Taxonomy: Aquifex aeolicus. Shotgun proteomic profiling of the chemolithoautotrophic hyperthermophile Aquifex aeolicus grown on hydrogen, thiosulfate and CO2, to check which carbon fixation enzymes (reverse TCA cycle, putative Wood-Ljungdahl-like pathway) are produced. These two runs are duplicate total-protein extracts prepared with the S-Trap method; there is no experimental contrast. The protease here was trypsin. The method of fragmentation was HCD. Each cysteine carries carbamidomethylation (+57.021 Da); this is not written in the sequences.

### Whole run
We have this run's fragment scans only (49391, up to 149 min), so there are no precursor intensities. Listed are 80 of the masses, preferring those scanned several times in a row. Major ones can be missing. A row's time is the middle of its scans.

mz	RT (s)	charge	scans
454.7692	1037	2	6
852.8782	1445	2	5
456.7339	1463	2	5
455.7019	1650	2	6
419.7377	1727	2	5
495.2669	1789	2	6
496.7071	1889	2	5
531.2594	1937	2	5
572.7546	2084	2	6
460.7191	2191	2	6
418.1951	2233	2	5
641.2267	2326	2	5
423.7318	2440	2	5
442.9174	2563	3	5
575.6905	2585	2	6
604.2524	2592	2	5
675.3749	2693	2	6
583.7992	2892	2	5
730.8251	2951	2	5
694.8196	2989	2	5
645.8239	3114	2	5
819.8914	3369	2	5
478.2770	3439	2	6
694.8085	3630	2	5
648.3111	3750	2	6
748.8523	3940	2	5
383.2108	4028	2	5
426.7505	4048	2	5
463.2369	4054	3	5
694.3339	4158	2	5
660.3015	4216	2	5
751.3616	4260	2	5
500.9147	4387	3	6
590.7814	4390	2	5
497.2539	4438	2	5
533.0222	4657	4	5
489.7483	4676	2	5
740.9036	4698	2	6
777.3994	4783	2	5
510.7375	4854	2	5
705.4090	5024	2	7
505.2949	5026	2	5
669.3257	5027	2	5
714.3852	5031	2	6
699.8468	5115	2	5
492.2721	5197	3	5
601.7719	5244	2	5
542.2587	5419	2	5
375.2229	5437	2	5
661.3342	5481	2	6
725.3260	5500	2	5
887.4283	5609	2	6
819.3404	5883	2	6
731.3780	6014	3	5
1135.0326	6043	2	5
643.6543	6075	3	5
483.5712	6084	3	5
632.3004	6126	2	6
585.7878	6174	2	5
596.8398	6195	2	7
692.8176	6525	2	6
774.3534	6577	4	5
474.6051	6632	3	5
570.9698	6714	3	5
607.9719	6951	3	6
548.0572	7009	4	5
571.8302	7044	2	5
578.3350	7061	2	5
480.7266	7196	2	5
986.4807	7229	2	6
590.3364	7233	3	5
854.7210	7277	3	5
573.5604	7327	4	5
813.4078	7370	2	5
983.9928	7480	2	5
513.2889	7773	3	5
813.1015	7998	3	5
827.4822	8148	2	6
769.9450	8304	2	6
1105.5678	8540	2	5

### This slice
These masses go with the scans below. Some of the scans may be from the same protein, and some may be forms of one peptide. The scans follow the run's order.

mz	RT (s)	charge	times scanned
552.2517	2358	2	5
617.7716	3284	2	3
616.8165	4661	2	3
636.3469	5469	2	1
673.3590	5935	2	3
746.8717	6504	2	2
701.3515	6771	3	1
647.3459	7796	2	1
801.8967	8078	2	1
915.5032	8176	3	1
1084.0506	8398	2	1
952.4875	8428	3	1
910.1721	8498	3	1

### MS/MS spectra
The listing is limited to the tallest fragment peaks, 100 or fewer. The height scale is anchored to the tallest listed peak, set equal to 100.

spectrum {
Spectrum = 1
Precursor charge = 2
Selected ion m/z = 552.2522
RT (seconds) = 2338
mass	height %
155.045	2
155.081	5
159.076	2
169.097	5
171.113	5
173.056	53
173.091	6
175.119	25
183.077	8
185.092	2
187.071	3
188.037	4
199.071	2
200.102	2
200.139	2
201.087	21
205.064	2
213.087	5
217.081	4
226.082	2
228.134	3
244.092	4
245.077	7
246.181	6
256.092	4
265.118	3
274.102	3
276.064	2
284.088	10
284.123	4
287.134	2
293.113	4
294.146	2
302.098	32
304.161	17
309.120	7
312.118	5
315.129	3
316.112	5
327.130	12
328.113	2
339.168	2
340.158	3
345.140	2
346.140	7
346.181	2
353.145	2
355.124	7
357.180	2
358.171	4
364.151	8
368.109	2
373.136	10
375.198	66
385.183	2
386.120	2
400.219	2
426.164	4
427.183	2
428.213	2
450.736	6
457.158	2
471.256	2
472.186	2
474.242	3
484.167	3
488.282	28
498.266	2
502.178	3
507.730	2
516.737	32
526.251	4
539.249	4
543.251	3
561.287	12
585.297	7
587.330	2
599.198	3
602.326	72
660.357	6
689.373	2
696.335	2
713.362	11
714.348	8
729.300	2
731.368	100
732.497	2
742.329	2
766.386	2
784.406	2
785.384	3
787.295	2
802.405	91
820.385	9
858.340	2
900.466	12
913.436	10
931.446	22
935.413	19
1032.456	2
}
Potential peptides:
* GDEAENIAER: very strong
From: Phosphate-specific transport system accessory protein PhoU homolog (phoU, O67053)
Peaks accounted for: 175.119 -> y1 | 304.161 -> y2 | 375.198 -> y3 | 488.282 -> y4 | 602.326 -> y5 | 731.368 -> y6 | 802.405 -> y7 | 931.446 -> y8 | 173.056 -> b2 | 302.098 -> b3 | 373.136 -> b4 | 502.178 -> b5 | 729.300 -> b7 | 287.134 -> y2-NH3 | 358.171 -> y3-NH3 | 471.256 -> y4-NH3 | 585.297 -> y5-NH3 | 713.362 -> y6-H2O | 714.348 -> y6-NH3 | 357.180 -> y6-H2O²⁺ | 785.384 -> y7-NH3 | 913.436 -> y8-H2O | 155.045 -> b2-H2O | 284.088 -> b3-H2O | 355.124 -> b4-H2O | 484.167 -> b5-H2O | 599.198 -> b6-NH3 | 274.102 -> a3 | 345.140 -> a4 | 543.251 -> prec-H2O²⁺ | 173.091 -> int. EA-CO | 183.077 -> int. EA-H2O | 200.139 -> int. NI-CO | 201.087 -> int. EA | 217.081 -> int. DE-CO | 226.082 -> int. EN-H2O | 228.134 -> int. NI | 244.092 -> int. EN | 245.077 -> int. DE | 315.129 -> int. AEN | 316.112 -> int. DEA | 428.213 -> int. AENI

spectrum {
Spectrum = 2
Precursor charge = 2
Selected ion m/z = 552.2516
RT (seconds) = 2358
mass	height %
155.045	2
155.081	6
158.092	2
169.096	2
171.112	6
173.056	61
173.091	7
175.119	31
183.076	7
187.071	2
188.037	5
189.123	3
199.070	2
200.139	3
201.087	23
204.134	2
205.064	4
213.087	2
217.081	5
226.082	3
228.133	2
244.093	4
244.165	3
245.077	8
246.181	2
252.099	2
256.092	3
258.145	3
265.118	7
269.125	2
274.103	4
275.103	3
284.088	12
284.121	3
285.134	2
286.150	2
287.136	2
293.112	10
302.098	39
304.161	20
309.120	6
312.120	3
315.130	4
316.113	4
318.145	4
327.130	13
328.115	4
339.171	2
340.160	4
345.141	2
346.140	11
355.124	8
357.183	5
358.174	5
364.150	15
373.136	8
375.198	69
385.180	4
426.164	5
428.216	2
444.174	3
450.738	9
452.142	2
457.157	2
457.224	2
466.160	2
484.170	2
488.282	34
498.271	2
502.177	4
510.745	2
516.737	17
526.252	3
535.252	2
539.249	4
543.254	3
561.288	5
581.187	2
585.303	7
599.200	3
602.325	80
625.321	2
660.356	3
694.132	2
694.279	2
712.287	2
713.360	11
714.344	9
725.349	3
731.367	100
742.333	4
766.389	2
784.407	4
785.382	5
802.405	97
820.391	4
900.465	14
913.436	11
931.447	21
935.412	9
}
The same precursor as scan 1 and at about the same time. Recurring here: that scan's y1, y2, y3, y4, y5, y6, y7 and y8.
Potential peptides:
* GDEAENIAER: very strong
From: Phosphate-specific transport system accessory protein PhoU homolog (phoU, O67053)
Peaks accounted for: 175.119 -> y1 | 304.161 -> y2 | 375.198 -> y3 | 488.282 -> y4 | 602.325 -> y5 | 731.367 -> y6 | 802.405 -> y7 | 931.447 -> y8 | 173.056 -> b2 | 302.098 -> b3 | 373.136 -> b4 | 502.177 -> b5 | 158.092 -> y1-NH3 | 286.150 -> y2-H2O | 287.136 -> y2-NH3 | 357.183 -> y3-H2O | 358.174 -> y3-NH3 | 585.303 -> y5-NH3 | 713.360 -> y6-H2O | 714.344 -> y6-NH3 | 785.382 -> y7-NH3 | 913.436 -> y8-H2O | 457.224 -> y8-H2O²⁺ | 155.045 -> b2-H2O | 284.088 -> b3-H2O | 355.124 -> b4-H2O | 484.170 -> b5-H2O | 274.103 -> a3 | 345.141 -> a4 | 173.091 -> int. EA-CO | 183.076 -> int. EA-H2O | 200.139 -> int. NI-CO | 201.087 -> int. EA | 217.081 -> int. DE-CO | 226.082 -> int. EN-H2O | 228.133 -> int. NI | 244.093 -> int. EN | 245.077 -> int. DE | 315.130 -> int. AEN | 316.113 -> int. DEA | 428.216 -> int. AENI | 444.174 -> int. EAEN

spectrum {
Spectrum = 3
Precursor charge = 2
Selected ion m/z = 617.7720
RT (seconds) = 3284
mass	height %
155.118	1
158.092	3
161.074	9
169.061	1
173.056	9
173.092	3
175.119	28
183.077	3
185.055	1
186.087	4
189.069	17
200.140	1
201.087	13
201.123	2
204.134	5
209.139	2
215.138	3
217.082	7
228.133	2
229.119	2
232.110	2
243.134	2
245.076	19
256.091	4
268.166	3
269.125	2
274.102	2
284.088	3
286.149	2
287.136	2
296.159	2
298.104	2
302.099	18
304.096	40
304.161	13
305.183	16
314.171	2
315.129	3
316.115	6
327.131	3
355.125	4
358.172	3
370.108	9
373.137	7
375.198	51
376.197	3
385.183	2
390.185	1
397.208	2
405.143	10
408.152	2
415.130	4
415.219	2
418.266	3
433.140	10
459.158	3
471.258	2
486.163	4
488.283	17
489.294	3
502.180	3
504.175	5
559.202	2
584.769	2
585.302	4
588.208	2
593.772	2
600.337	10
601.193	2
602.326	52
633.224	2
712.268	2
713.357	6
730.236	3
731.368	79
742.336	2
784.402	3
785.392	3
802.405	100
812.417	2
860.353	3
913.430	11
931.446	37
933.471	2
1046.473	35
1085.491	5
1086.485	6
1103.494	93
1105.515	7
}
Against scan 1, this peptide measures about 131.04 Da heavier. Recurring here: scan 1's y1, y2, y3, y4, y5, y6, y7 and y8. Moved by the same mass: that scan's b2 to 304.096 (b3 here), b3 to 433.140 (b4 here), b4 to 504.175 (b5 here), b5 to 633.224 (b6 here), b7 to 860.353 (b8 here).
Potential peptides:
* MGDEAENIAER: very strong
From: Phosphate-specific transport system accessory protein PhoU homolog (phoU, O67053)
Peaks accounted for: 175.119 -> y1 | 304.161 -> y2 | 375.198 -> y3 | 488.283 -> y4 | 602.326 -> y5 | 731.368 -> y6 | 802.405 -> y7 | 931.446 -> y8 | 1046.473 -> y9 | 1103.494 -> y10 | 189.069 -> b2 | 304.096 -> b3 | 433.140 -> b4 | 504.175 -> b5 | 633.224 -> b6 | 860.353 -> b8 | 158.092 -> y1-NH3 | 286.149 -> y2-H2O | 287.136 -> y2-NH3 | 358.172 -> y3-NH3 | 471.258 -> y4-NH3 | 585.302 -> y5-NH3 | 713.357 -> y6-H2O | 784.402 -> y7-H2O | 913.430 -> y8-H2O | 1085.491 -> y10-H2O | 415.130 -> b4-H2O | 486.163 -> b5-H2O | 730.236 -> b7-NH3 | 161.074 -> a2 | 405.143 -> a4 | 173.056 -> int. GD | 173.092 -> int. EA-CO | 183.077 -> int. EA-H2O | 200.140 -> int. NI-CO | 201.087 -> int. EA | 217.082 -> int. DE-CO | 228.133 -> int. NI | 245.076 -> int. DE | 284.088 -> int. GDE-H2O | 296.159 -> int. IAE-H2O | 298.104 -> int. DEA-H2O | 302.099 -> int. GDE | 314.171 -> int. IAE | 315.129 -> int. AEN | 316.115 -> int. DEA | 373.137 -> int. GDEA | 1086.485 -> y10-H2O M+1

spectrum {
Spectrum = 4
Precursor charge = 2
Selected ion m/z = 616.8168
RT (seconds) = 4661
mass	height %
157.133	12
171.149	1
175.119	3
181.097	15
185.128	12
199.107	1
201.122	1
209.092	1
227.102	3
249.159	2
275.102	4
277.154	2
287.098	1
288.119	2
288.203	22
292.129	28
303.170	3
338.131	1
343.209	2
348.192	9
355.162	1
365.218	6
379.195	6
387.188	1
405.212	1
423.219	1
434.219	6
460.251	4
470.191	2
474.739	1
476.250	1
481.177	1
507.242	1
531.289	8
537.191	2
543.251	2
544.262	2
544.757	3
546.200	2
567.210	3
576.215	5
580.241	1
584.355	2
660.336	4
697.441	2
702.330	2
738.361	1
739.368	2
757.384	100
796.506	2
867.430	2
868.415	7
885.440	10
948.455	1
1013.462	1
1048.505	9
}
Potential peptides:
* ALYQPEAGDLR: very strong
From: Phosphate-specific transport system accessory protein PhoU homolog (phoU, O67053)
Peaks accounted for: 175.119 -> y1 | 288.203 -> y2 | 460.251 -> y4 | 531.289 -> y5 | 660.336 -> y6 | 757.384 -> y7 | 379.195 -> y7²⁺ | 885.440 -> y8 | 1048.505 -> y9 | 185.128 -> b2 | 348.192 -> b3 | 476.250 -> b4 | 739.368 -> y7-H2O | 867.430 -> y8-H2O | 868.415 -> y8-NH3 | 434.219 -> y8-H2O²⁺ | 157.133 -> a2 | 199.107 -> int. PE-CO | 209.092 -> int. PE-H2O | 227.102 -> int. PE | 249.159 -> int. LY-CO | 277.154 -> int. LY | 292.129 -> int. YQ | 355.162 -> int. QPE | 405.212 -> int. LYQ | 470.191 -> int. PEAGD

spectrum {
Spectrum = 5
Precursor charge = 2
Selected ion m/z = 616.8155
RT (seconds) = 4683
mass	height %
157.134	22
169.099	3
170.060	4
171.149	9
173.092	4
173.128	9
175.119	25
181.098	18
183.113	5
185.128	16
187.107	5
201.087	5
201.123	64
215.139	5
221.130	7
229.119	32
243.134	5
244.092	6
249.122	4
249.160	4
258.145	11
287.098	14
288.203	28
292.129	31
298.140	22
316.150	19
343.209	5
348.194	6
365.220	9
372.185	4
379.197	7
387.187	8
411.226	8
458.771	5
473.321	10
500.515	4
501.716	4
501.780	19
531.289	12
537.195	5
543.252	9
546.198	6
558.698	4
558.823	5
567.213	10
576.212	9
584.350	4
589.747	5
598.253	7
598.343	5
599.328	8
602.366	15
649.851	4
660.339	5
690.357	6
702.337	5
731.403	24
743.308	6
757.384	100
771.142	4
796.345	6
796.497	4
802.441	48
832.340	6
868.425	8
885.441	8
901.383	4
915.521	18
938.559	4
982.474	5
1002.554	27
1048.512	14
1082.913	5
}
The same precursor as scan 4 and at about the same time. Recurring here: that scan's y1, y2, y5, y6, y7, y7²⁺, y8 and y9.
Potential peptides:
* ALYQPEAGDLR: very strong
From: Phosphate-specific transport system accessory protein PhoU homolog (phoU, O67053)
Peaks accounted for: 175.119 -> y1 | 288.203 -> y2 | 531.289 -> y5 | 660.339 -> y6 | 757.384 -> y7 | 379.197 -> y7²⁺ | 885.441 -> y8 | 1048.512 -> y9 | 185.128 -> b2 | 348.194 -> b3 | 702.337 -> b6 | 868.425 -> y8-NH3 | 157.134 -> a2 | 244.092 -> int. AGD | 298.140 -> int. PEA

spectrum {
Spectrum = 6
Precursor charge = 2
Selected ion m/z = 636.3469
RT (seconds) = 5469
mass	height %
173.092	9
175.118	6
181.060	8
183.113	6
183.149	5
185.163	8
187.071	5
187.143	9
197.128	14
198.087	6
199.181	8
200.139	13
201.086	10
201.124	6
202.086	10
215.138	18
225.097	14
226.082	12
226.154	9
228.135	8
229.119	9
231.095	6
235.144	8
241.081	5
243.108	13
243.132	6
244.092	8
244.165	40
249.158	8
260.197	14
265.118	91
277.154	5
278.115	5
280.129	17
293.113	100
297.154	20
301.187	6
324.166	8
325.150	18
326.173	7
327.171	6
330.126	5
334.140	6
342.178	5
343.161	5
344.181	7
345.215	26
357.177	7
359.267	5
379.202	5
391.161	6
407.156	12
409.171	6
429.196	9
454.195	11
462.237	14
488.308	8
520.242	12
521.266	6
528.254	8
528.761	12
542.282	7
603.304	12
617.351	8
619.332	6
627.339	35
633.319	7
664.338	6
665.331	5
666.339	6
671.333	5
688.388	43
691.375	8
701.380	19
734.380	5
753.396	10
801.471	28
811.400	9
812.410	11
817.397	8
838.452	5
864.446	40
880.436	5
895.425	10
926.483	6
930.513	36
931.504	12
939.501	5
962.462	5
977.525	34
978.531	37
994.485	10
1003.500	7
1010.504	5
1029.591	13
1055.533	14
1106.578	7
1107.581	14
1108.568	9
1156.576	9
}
Potential peptides:
* QNVELAEEVIK: very strong
From: Phosphate-specific transport system accessory protein PhoU homolog (phoU, O67053)
Peaks accounted for: 260.197 -> y2 | 359.267 -> y3 | 488.308 -> y4 | 617.351 -> y5 | 688.388 -> y6 | 801.471 -> y7 | 930.513 -> y8 | 1029.591 -> y9 | 243.108 -> b2 | 342.178 -> b3 | 225.097 -> b2-H2O | 226.082 -> b2-NH3 | 324.166 -> b3-H2O | 325.150 -> b3-NH3 | 454.195 -> b4-NH3 | 895.425 -> b8-H2O | 994.485 -> b9-H2O | 627.339 -> prec-H2O²⁺ | 343.161 -> int. NVE | 429.196 -> int. AEEV

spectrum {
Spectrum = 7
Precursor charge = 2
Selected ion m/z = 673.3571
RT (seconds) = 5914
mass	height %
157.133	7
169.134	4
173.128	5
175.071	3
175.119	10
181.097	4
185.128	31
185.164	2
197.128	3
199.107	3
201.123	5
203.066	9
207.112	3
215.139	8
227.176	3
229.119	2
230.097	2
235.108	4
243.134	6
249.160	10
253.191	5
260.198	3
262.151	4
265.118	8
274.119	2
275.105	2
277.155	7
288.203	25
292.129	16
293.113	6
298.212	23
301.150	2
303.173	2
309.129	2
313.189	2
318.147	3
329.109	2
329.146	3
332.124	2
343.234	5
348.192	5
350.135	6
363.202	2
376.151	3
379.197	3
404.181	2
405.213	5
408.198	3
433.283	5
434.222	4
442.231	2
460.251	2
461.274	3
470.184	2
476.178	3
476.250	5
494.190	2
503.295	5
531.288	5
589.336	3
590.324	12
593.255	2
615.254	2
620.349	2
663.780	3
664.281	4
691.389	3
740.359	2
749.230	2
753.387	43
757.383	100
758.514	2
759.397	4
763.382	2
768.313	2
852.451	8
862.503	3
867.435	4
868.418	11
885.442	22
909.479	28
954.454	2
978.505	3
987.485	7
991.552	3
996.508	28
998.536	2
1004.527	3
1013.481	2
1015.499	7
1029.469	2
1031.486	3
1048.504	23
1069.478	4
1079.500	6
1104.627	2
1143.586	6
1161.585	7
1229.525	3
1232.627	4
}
Relative to scan 4, the neutral mass is about 113.08 Da heavier. Recurring here: scan 4's y1, y2, y4, y5, y7, y7²⁺, y8 and y9. Shifted by that mass: that scan's b2 to 298.212 (b3 here), b3 to 461.274 (b4 here), b4 to 589.336 (b5 here).
Potential peptides:
* IALYQPEAGDLR: very strong
From: Phosphate-specific transport system accessory protein PhoU homolog (phoU, O67053)
Peaks accounted for: 175.119 -> y1 | 288.203 -> y2 | 460.251 -> y4 | 531.288 -> y5 | 757.383 -> y7 | 379.197 -> y7²⁺ | 885.442 -> y8 | 1048.504 -> y9 | 1161.585 -> y10 | 1232.627 -> y11 | 185.128 -> b2 | 298.212 -> b3 | 461.274 -> b4 | 589.336 -> b5 | 740.359 -> y7-NH3 | 867.435 -> y8-H2O | 868.418 -> y8-NH3 | 434.222 -> y8-H2O²⁺ | 1031.486 -> y9-NH3 | 1143.586 -> y10-H2O | 157.133 -> a2 | 433.283 -> a4 | 201.123 -> int. DL-CO | 229.119 -> int. DL | 249.160 -> int. LY-CO | 277.155 -> int. LY | 292.129 -> int. YQ | 348.192 -> int. ALY | 405.213 -> int. LYQ | 476.250 -> int. ALYQ

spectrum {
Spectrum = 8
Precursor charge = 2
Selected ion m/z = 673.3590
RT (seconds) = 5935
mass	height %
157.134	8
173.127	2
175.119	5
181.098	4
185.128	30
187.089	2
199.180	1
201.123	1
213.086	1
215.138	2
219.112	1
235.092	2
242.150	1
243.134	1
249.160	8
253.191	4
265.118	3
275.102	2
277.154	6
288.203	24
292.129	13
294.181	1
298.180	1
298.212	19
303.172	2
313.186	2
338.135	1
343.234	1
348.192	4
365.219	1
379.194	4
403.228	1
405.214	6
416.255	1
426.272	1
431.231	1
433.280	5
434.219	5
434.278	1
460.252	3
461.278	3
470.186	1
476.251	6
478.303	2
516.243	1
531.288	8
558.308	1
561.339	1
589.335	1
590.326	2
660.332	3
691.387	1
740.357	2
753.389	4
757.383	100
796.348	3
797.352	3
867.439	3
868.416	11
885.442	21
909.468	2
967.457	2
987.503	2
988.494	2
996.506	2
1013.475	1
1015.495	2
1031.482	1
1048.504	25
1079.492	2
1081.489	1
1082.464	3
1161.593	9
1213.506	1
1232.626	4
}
The same precursor as scan 7 and at about the same time. Recurring here: scan 7's y4, y5, y7, y7²⁺, y8, y9, y10 and y11.
Potential peptides:
* IALYQPEAGDLR: very strong
From: Phosphate-specific transport system accessory protein PhoU homolog (phoU, O67053)
Peaks accounted for: 175.119 -> y1 | 288.203 -> y2 | 403.228 -> y3 | 460.252 -> y4 | 531.288 -> y5 | 660.332 -> y6 | 757.383 -> y7 | 379.194 -> y7²⁺ | 885.442 -> y8 | 1048.504 -> y9 | 1161.593 -> y10 | 1232.626 -> y11 | 185.128 -> b2 | 298.212 -> b3 | 461.278 -> b4 | 589.335 -> b5 | 740.357 -> y7-NH3 | 867.439 -> y8-H2O | 868.416 -> y8-NH3 | 434.219 -> y8-H2O²⁺ | 1031.482 -> y9-NH3 | 516.243 -> y9-NH3²⁺ | 157.134 -> a2 | 433.280 -> a4 | 561.339 -> a5 | 249.160 -> int. LY-CO | 277.154 -> int. LY | 292.129 -> int. YQ | 348.192 -> int. ALY | 405.214 -> int. LYQ | 470.186 -> int. PEAGD | 476.251 -> int. ALYQ

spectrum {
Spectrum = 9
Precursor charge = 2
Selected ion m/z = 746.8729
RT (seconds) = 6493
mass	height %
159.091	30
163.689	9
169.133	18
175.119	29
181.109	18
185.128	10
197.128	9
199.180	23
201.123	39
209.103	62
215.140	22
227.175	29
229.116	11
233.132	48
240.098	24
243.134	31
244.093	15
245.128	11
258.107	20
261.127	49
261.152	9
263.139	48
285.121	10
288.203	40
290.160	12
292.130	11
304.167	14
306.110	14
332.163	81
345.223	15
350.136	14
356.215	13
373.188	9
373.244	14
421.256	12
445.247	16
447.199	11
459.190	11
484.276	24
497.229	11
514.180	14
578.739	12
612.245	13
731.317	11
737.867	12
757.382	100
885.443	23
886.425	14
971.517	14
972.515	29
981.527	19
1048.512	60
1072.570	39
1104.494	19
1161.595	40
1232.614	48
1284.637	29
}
Compared with scan 8, the neutral mass is about 147.03 Da heavier. Recurring here: scan 8's y1, y2, y7, y8, y9, y10 and y11. Shifted by that mass: that scan's b2 to 332.163 (b3 here), b3 to 445.247 (b4 here).
Potential peptides:
* M(+15.99)IALYQPEAGDLR: strong
From: Phosphate-specific transport system accessory protein PhoU homolog (phoU, O67053)
Peaks accounted for: 175.119 -> y1 | 288.203 -> y2 | 757.382 -> y7 | 885.443 -> y8 | 1048.512 -> y9 | 1161.595 -> y10 | 1232.614 -> y11 | 261.127 -> b2 | 332.163 -> b3 | 445.247 -> b4 | 197.128 -> b2-CH4SO | 233.132 -> a2 | 304.167 -> a3 | 737.867 -> prec-H2O²⁺ | 185.128 -> int. IA | 201.123 -> int. DL-CO | 229.116 -> int. DL | 240.098 -> int. EAG-H2O | 244.093 -> int. AGD | 258.107 -> int. EAG | 292.130 -> int. YQ

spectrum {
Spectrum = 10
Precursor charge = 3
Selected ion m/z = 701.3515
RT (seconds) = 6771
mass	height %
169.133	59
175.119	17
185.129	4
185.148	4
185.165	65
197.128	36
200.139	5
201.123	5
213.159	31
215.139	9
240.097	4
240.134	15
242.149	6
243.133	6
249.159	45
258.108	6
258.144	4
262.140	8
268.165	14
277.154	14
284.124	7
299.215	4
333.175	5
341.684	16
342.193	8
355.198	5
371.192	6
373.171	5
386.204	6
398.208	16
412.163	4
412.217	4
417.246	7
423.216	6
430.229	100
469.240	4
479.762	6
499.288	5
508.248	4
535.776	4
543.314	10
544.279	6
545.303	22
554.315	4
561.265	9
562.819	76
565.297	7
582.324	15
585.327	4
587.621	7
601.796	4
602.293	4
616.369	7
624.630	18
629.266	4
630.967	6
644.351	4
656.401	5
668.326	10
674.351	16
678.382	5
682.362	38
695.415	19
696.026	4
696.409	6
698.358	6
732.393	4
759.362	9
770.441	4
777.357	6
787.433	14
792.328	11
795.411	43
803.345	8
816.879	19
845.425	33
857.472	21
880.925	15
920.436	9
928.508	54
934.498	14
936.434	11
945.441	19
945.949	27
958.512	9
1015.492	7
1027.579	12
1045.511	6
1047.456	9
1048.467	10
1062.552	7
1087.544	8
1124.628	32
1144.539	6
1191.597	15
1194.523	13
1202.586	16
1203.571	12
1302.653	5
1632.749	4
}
Potential peptides:
* VIEKDDTVDELYHQLER: very strong
From: Phosphate-specific transport system accessory protein PhoU homolog (phoU, O67053)
Peaks accounted for: 175.119 -> y1 | 417.246 -> y3 | 545.303 -> y4 | 682.362 -> y5 | 341.684 -> y5²⁺ | 845.425 -> y6 | 423.216 -> y6²⁺ | 958.512 -> y7 | 479.762 -> y7²⁺ | 1087.544 -> y8 | 544.279 -> y8²⁺ | 1202.586 -> y9 | 601.796 -> y9²⁺ | 759.362 -> y12²⁺ | 1632.749 -> y13 | 816.879 -> y13²⁺ | 880.925 -> y14²⁺ | 587.621 -> y14³⁺ | 945.441 -> y15²⁺ | 668.326 -> y16³⁺ | 213.159 -> b2 | 585.327 -> b5 | 1015.492 -> b9 | 508.248 -> b9²⁺ | 1144.539 -> b10 | 333.175 -> y5-NH3²⁺ | 936.434 -> y15-H2O²⁺ | 185.165 -> a2 | 371.192 -> int. QLE | 373.171 -> int. EKD | 602.293 -> y9²⁺ M+1 | 945.949 -> y15²⁺ M+1

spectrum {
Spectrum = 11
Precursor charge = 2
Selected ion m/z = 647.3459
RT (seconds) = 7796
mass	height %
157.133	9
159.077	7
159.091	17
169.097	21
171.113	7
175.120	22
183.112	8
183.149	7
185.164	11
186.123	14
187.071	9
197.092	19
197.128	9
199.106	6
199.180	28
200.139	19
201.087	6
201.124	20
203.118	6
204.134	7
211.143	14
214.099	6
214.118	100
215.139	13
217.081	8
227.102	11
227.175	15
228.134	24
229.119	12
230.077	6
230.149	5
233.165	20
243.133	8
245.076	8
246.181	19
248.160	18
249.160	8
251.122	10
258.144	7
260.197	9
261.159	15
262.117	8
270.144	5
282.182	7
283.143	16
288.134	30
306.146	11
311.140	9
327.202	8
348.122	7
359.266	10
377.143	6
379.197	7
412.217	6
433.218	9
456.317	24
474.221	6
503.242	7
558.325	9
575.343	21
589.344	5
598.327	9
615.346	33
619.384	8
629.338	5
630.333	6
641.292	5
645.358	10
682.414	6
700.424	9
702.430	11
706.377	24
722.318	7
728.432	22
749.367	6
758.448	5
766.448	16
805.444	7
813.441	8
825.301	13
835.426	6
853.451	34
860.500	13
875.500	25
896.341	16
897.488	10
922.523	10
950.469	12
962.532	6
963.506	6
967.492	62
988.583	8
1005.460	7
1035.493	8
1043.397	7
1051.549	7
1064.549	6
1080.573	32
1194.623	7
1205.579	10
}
Potential peptides:
* VNINFMSEIVK: very strong
From: Phosphate-specific transport system accessory protein PhoU homolog (phoU, O67053)
Peaks accounted for: 246.181 -> y2 | 359.266 -> y3 | 575.343 -> y5 | 706.377 -> y6 | 853.451 -> y7 | 967.492 -> y8 | 1080.573 -> y9 | 1194.623 -> y10 | 214.118 -> b2 | 327.202 -> b3 | 950.469 -> y8-NH3 | 197.092 -> b2-NH3 | 186.123 -> a2 | 348.122 -> int. MSE

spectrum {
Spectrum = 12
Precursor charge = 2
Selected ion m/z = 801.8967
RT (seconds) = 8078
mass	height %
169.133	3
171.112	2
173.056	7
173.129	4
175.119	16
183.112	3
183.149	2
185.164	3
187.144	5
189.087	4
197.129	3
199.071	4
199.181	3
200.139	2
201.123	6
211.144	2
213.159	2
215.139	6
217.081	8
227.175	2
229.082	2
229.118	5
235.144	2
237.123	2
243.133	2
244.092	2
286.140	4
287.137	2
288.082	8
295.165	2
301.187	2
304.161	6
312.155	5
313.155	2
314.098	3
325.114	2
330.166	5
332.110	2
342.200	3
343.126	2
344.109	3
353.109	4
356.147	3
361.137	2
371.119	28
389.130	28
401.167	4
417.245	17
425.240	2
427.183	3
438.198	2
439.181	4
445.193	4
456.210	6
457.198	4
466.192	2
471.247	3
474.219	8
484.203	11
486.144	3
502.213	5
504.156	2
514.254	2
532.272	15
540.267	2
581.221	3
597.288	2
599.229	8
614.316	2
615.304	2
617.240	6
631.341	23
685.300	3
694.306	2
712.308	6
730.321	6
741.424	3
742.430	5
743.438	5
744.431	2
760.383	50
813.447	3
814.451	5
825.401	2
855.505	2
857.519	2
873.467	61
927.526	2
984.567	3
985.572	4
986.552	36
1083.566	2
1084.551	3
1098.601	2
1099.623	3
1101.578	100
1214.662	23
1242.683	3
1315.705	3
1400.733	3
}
Potential peptides:
* GDDTIDLLEVDIER: very strong
From: Phosphate-specific transport system accessory protein PhoU homolog (phoU, O67053)
Peaks accounted for: 175.119 -> y1 | 304.161 -> y2 | 417.245 -> y3 | 532.272 -> y4 | 631.341 -> y5 | 760.383 -> y6 | 873.467 -> y7 | 986.552 -> y8 | 1101.578 -> y9 | 1214.662 -> y10 | 1315.705 -> y11 | 173.056 -> b2 | 288.082 -> b3 | 389.130 -> b4 | 502.213 -> b5 | 617.240 -> b6 | 730.321 -> b7 | 287.137 -> y2-NH3 | 614.316 -> y5-NH3 | 1083.566 -> y9-H2O | 1084.551 -> y9-NH3 | 371.119 -> b4-H2O | 484.203 -> b5-H2O | 599.229 -> b6-H2O | 712.308 -> b7-H2O | 825.401 -> b8-H2O | 361.137 -> a4 | 474.219 -> a5 | 187.144 -> int. TI-CO | 189.087 -> int. DT-CO | 197.129 -> int. TI-H2O | 199.071 -> int. DT-H2O | 199.181 -> int. LL-CO | 201.123 -> int. ID-CO | 215.139 -> int. TI | 217.081 -> int. DT | 227.175 -> int. LL | 229.118 -> int. ID | 243.133 -> int. LE | 312.155 -> int. DTI-H2O | 314.098 -> int. DDT-H2O | 330.166 -> int. DTI | 332.110 -> int. DDT | 342.200 -> int. IDL | 445.193 -> int. DDTI | 471.247 -> int. DLLE

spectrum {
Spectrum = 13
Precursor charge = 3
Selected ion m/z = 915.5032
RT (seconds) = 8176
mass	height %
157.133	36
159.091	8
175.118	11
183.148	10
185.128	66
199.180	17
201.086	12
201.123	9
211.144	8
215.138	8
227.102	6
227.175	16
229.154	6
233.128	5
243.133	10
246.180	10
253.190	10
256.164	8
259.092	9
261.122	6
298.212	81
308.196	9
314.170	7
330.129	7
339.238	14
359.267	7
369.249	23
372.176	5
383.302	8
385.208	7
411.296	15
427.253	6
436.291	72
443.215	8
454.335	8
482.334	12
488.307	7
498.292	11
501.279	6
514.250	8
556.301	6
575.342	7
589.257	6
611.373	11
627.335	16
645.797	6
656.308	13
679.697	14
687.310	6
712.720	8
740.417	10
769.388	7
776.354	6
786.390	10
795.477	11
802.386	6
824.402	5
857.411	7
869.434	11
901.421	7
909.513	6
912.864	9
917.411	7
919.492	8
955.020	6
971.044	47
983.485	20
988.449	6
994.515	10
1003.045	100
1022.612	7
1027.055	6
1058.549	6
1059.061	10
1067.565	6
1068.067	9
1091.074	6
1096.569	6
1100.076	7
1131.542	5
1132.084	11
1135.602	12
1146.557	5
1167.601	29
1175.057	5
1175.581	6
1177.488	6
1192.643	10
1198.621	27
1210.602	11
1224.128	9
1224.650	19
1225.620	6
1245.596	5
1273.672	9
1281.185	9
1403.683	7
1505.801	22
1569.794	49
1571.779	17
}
Relative to scan 11, the neutral mass is about 1450.81 Da heavier. Recurring here: that scan's y2, y3 and y5.
Potential peptides:
* AILLAEEPPLKPYVNINFM(+15.99)SEIVK: very strong
From: Phosphate-specific transport system accessory protein PhoU homolog (phoU, O67053)
Peaks accounted for: 246.180 -> y2 | 359.267 -> y3 | 488.307 -> y4 | 575.342 -> y5 | 869.434 -> y7 | 983.485 -> y8 | 1096.569 -> y9 | 1210.602 -> y10 | 1569.794 -> y13 | 1003.045 -> y17²⁺ | 1067.565 -> y18²⁺ | 1132.084 -> y19²⁺ | 1167.601 -> y20²⁺ | 185.128 -> b2 | 298.212 -> b3 | 411.296 -> b4 | 482.334 -> b5 | 611.373 -> b6 | 740.417 -> b7 | 229.154 -> y2-NH3 | 919.492 -> y8-CH4SO | 1505.801 -> y13-CH4SO | 971.044 -> y17-CH4SO²⁺ | 1058.549 -> y18-H2O²⁺ | 1059.061 -> y18-NH3²⁺ | 1135.602 -> y20-CH4SO²⁺ | 157.133 -> a2 | 383.302 -> a4 | 454.335 -> a5 | 183.148 -> int. PL-CO | 199.180 -> int. IL-CO | 201.086 -> int. AE | 211.144 -> int. PL | 215.138 -> int. EI-CO | 227.102 -> int. EP | 227.175 -> int. IL | 233.128 -> int. PY-CO | 243.133 -> int. EI | 259.092 -> int. EE | 261.122 -> int. PY | 308.196 -> int. PPL | 314.170 -> int. LAE | 330.129 -> int. AEE | 339.238 -> int. PLK | 427.253 -> int. LLAE | 436.291 -> int. PPLK | 443.215 -> int. LAEE | 1068.067 -> y18²⁺ M+1

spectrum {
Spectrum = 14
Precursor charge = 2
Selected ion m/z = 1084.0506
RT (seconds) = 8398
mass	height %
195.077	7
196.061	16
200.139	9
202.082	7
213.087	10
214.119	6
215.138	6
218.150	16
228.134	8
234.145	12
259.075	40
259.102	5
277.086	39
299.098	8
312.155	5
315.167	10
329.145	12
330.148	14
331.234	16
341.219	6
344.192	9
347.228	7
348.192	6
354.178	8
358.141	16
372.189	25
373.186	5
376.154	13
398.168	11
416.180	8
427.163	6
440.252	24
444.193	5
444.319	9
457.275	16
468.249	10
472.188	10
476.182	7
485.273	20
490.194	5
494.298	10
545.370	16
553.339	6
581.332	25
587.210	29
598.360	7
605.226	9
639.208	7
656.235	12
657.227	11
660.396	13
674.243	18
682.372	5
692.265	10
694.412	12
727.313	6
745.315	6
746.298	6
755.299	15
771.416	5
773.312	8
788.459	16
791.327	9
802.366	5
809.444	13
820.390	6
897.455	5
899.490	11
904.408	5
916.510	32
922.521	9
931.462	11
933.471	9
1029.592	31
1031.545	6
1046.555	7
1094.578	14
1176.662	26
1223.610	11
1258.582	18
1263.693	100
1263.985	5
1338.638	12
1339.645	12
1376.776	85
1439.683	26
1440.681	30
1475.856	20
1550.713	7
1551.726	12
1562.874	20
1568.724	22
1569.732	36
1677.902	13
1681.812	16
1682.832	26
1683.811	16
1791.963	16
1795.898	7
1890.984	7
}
Potential peptides:
* EM(+15.99)VNDSVISFIQQDTLLAK: very strong
From: Phosphate-specific transport system accessory protein PhoU homolog (phoU, O67053)
Peaks accounted for: 218.150 -> y2 | 331.234 -> y3 | 444.319 -> y4 | 545.370 -> y5 | 660.396 -> y6 | 788.459 -> y7 | 916.510 -> y8 | 1029.592 -> y9 | 1176.662 -> y10 | 1263.693 -> y11 | 1376.776 -> y12 | 1475.856 -> y13 | 1562.874 -> y14 | 1677.902 -> y15 | 1791.963 -> y16 | 277.086 -> b2 | 376.154 -> b3 | 490.194 -> b4 | 605.226 -> b5 | 692.265 -> b6 | 791.327 -> b7 | 904.408 -> b8 | 200.139 -> y2-H2O | 771.416 -> y7-NH3 | 899.490 -> y8-NH3 | 213.087 -> b2-CH4SO | 259.075 -> b2-H2O | 312.155 -> b3-CH4SO | 358.141 -> b3-H2O | 472.188 -> b4-H2O | 587.210 -> b5-H2O | 674.243 -> b6-H2O | 773.312 -> b7-H2O | 214.119 -> int. VN | 215.138 -> int. TL | 329.145 -> int. VND | 348.192 -> int. ISF | 416.180 -> int. VNDS | 476.182 -> int. M(+15.99)VND

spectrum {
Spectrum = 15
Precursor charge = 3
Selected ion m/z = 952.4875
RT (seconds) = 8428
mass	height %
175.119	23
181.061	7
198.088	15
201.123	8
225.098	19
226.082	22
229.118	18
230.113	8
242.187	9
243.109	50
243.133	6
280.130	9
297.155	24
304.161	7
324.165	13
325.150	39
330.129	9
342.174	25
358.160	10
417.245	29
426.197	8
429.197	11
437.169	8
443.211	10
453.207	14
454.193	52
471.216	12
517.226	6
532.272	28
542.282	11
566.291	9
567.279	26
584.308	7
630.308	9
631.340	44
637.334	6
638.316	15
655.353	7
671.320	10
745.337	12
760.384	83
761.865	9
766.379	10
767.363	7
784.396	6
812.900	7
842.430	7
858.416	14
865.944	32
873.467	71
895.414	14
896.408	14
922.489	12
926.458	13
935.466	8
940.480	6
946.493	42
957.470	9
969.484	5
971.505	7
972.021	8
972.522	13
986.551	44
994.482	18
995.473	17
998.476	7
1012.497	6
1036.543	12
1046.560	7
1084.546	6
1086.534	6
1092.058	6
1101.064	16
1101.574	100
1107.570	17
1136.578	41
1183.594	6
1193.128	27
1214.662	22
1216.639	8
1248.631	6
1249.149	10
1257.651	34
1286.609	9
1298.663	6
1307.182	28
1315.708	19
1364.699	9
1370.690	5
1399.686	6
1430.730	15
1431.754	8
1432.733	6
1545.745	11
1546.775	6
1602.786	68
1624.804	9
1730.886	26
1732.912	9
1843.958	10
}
Relative to scan 12, the neutral mass is about 1252.66 Da heavier. Shared peaks include scan 12's y4, y5, y6, y7, y8, y9, y10 and y11.
Potential peptides:
* QNVELAEEVIKGDDTIDLLEVDIER: very strong
From: Phosphate-specific transport system accessory protein PhoU homolog (phoU, O67053)
Peaks accounted for: 175.119 -> y1 | 304.161 -> y2 | 417.245 -> y3 | 532.272 -> y4 | 631.340 -> y5 | 760.384 -> y6 | 873.467 -> y7 | 986.551 -> y8 | 1101.574 -> y9 | 1214.662 -> y10 | 1315.708 -> y11 | 1430.730 -> y12 | 1545.745 -> y13 | 1602.786 -> y14 | 1730.886 -> y15 | 865.944 -> y15²⁺ | 1843.958 -> y16 | 922.489 -> y16²⁺ | 972.021 -> y17²⁺ | 1036.543 -> y18²⁺ | 1101.064 -> y19²⁺ | 1136.578 -> y20²⁺ | 1193.128 -> y21²⁺ | 1257.651 -> y22²⁺ | 1307.182 -> y23²⁺ | 243.109 -> b2 | 342.174 -> b3 | 471.216 -> b4 | 584.308 -> b5 | 1012.497 -> b9 | 935.466 -> b17²⁺ | 1084.546 -> y9-NH3 | 542.282 -> y9-H2O²⁺ | 1092.058 -> y19-H2O²⁺ | 1248.631 -> y22-H2O²⁺ | 225.098 -> b2-H2O | 226.082 -> b2-NH3 | 324.165 -> b3-H2O | 325.150 -> b3-NH3 | 453.207 -> b4-H2O | 454.193 -> b4-NH3 | 566.291 -> b5-H2O | 567.279 -> b5-NH3 | 637.334 -> b6-H2O | 638.316 -> b6-NH3 | 766.379 -> b7-H2O | 767.363 -> b7-NH3 | 895.414 -> b8-H2O | 896.408 -> b8-NH3 | 994.482 -> b9-H2O | 995.473 -> b9-NH3 | 1107.570 -> b10-H2O | 761.865 -> b14-H2O²⁺ | 812.900 -> b15-NH3²⁺ | 926.458 -> b17-H2O²⁺ | 946.493 -> prec-H2O³⁺ | 201.123 -> int. VE-CO | 229.118 -> int. VE | 242.187 -> int. IK | 243.133 -> int. EL | 330.129 -> int. AEE | 358.160 -> int. EEV | 429.197 -> int. AEEV | 443.211 -> int. ELAE | 972.522 -> y17²⁺ M+1

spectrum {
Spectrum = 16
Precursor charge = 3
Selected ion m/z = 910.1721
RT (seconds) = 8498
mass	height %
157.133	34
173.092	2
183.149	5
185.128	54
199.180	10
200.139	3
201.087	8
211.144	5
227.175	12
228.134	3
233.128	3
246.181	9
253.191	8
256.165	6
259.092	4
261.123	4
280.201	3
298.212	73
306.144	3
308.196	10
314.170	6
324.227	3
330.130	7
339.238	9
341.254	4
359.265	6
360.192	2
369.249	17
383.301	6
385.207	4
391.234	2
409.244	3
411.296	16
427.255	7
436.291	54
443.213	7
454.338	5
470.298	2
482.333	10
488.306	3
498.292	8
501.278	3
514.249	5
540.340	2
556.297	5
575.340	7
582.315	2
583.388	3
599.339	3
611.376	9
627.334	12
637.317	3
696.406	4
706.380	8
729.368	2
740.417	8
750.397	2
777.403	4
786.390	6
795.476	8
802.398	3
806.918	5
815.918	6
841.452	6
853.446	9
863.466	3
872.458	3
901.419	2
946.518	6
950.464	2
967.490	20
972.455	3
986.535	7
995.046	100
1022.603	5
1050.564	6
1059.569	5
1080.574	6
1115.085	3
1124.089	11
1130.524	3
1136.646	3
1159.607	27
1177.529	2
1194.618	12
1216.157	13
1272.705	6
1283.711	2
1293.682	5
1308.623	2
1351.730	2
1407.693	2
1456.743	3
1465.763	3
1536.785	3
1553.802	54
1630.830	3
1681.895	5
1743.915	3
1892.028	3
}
Compared with scan 13, the neutral mass is about 15.99 Da lighter. Shared peaks include that scan's b4, b5, b6, b7, y2, y3, y4 and y5. Moved by the same mass: scan 13's y7 to 853.446, y8 to 967.490, y9 to 1080.574, y10 to 1194.618, y13 to 1553.802.
Potential peptides:
* AILLAEEPPLKPYVNINFMSEIVK: very strong
From: Phosphate-specific transport system accessory protein PhoU homolog (phoU, O67053)
Peaks accounted for: 246.181 -> y2 | 359.265 -> y3 | 488.306 -> y4 | 575.340 -> y5 | 706.380 -> y6 | 853.446 -> y7 | 967.490 -> y8 | 1080.574 -> y9 | 1194.618 -> y10 | 1293.682 -> y11 | 1456.743 -> y12 | 1553.802 -> y13 | 777.403 -> y13²⁺ | 1681.895 -> y14 | 841.452 -> y14²⁺ | 1892.028 -> y16 | 946.518 -> y16²⁺ | 995.046 -> y17²⁺ | 1059.569 -> y18²⁺ | 1124.089 -> y19²⁺ | 1159.607 -> y20²⁺ | 1216.157 -> y21²⁺ | 185.128 -> b2 | 298.212 -> b3 | 411.296 -> b4 | 482.333 -> b5 | 611.376 -> b6 | 740.417 -> b7 | 341.254 -> y3-H2O | 470.298 -> y4-H2O | 950.464 -> y8-NH3 | 1536.785 -> y13-NH3 | 986.535 -> y17-NH3²⁺ | 1050.564 -> y18-H2O²⁺ | 1115.085 -> y19-H2O²⁺ | 280.201 -> b3-H2O | 157.133 -> a2 | 383.301 -> a4 | 454.338 -> a5 | 173.092 -> int. AE-CO | 183.149 -> int. PL-CO | 199.180 -> int. IL-CO | 200.139 -> int. NI-CO | 201.087 -> int. AE | 211.144 -> int. PL | 227.175 -> int. IL | 228.134 -> int. NI | 233.128 -> int. PY-CO | 259.092 -> int. EE | 261.123 -> int. PY | 308.196 -> int. PPL | 314.170 -> int. LAE | 330.130 -> int. AEE | 339.238 -> int. PLK | 360.192 -> int. PYV | 427.255 -> int. LLAE | 436.291 -> int. PPLK | 443.213 -> int. LAEE | 696.406 -> int. PPLKPY

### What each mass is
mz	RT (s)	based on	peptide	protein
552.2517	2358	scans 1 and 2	GDEAENIAER	phoU
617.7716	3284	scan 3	MGDEAENIAER	phoU
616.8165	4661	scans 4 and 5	ALYQPEAGDLR	phoU
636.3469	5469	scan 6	QNVELAEEVIK	phoU
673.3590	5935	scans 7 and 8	IALYQPEAGDLR	phoU
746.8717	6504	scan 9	M(+15.99)IALYQPEAGDLR	phoU
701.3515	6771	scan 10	VIEKDDTVDELYHQLER	phoU
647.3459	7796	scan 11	VNINFMSEIVK	phoU
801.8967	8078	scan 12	GDDTIDLLEVDIER	phoU
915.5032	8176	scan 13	AILLAEEPPLKPYVNINFM(+15.99)SEIVK	phoU
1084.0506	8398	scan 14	EM(+15.99)VNDSVISFIQQDTLLAK	phoU
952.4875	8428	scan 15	QNVELAEEVIKGDDTIDLLEVDIER	phoU
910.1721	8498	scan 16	AILLAEEPPLKPYVNINFMSEIVK	phoU

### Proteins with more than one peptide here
- Scans 1, 2, 3, 4, 5, 6, 7, 8, 9, 10, 11, 12, 13, 14, 15 and 16: 12 peptides of Phosphate-specific transport system accessory protein PhoU homolog (phoU, O67053). These scans cover residues 35-59, 64-76, 91-144 and 146-162 of its 221 residues.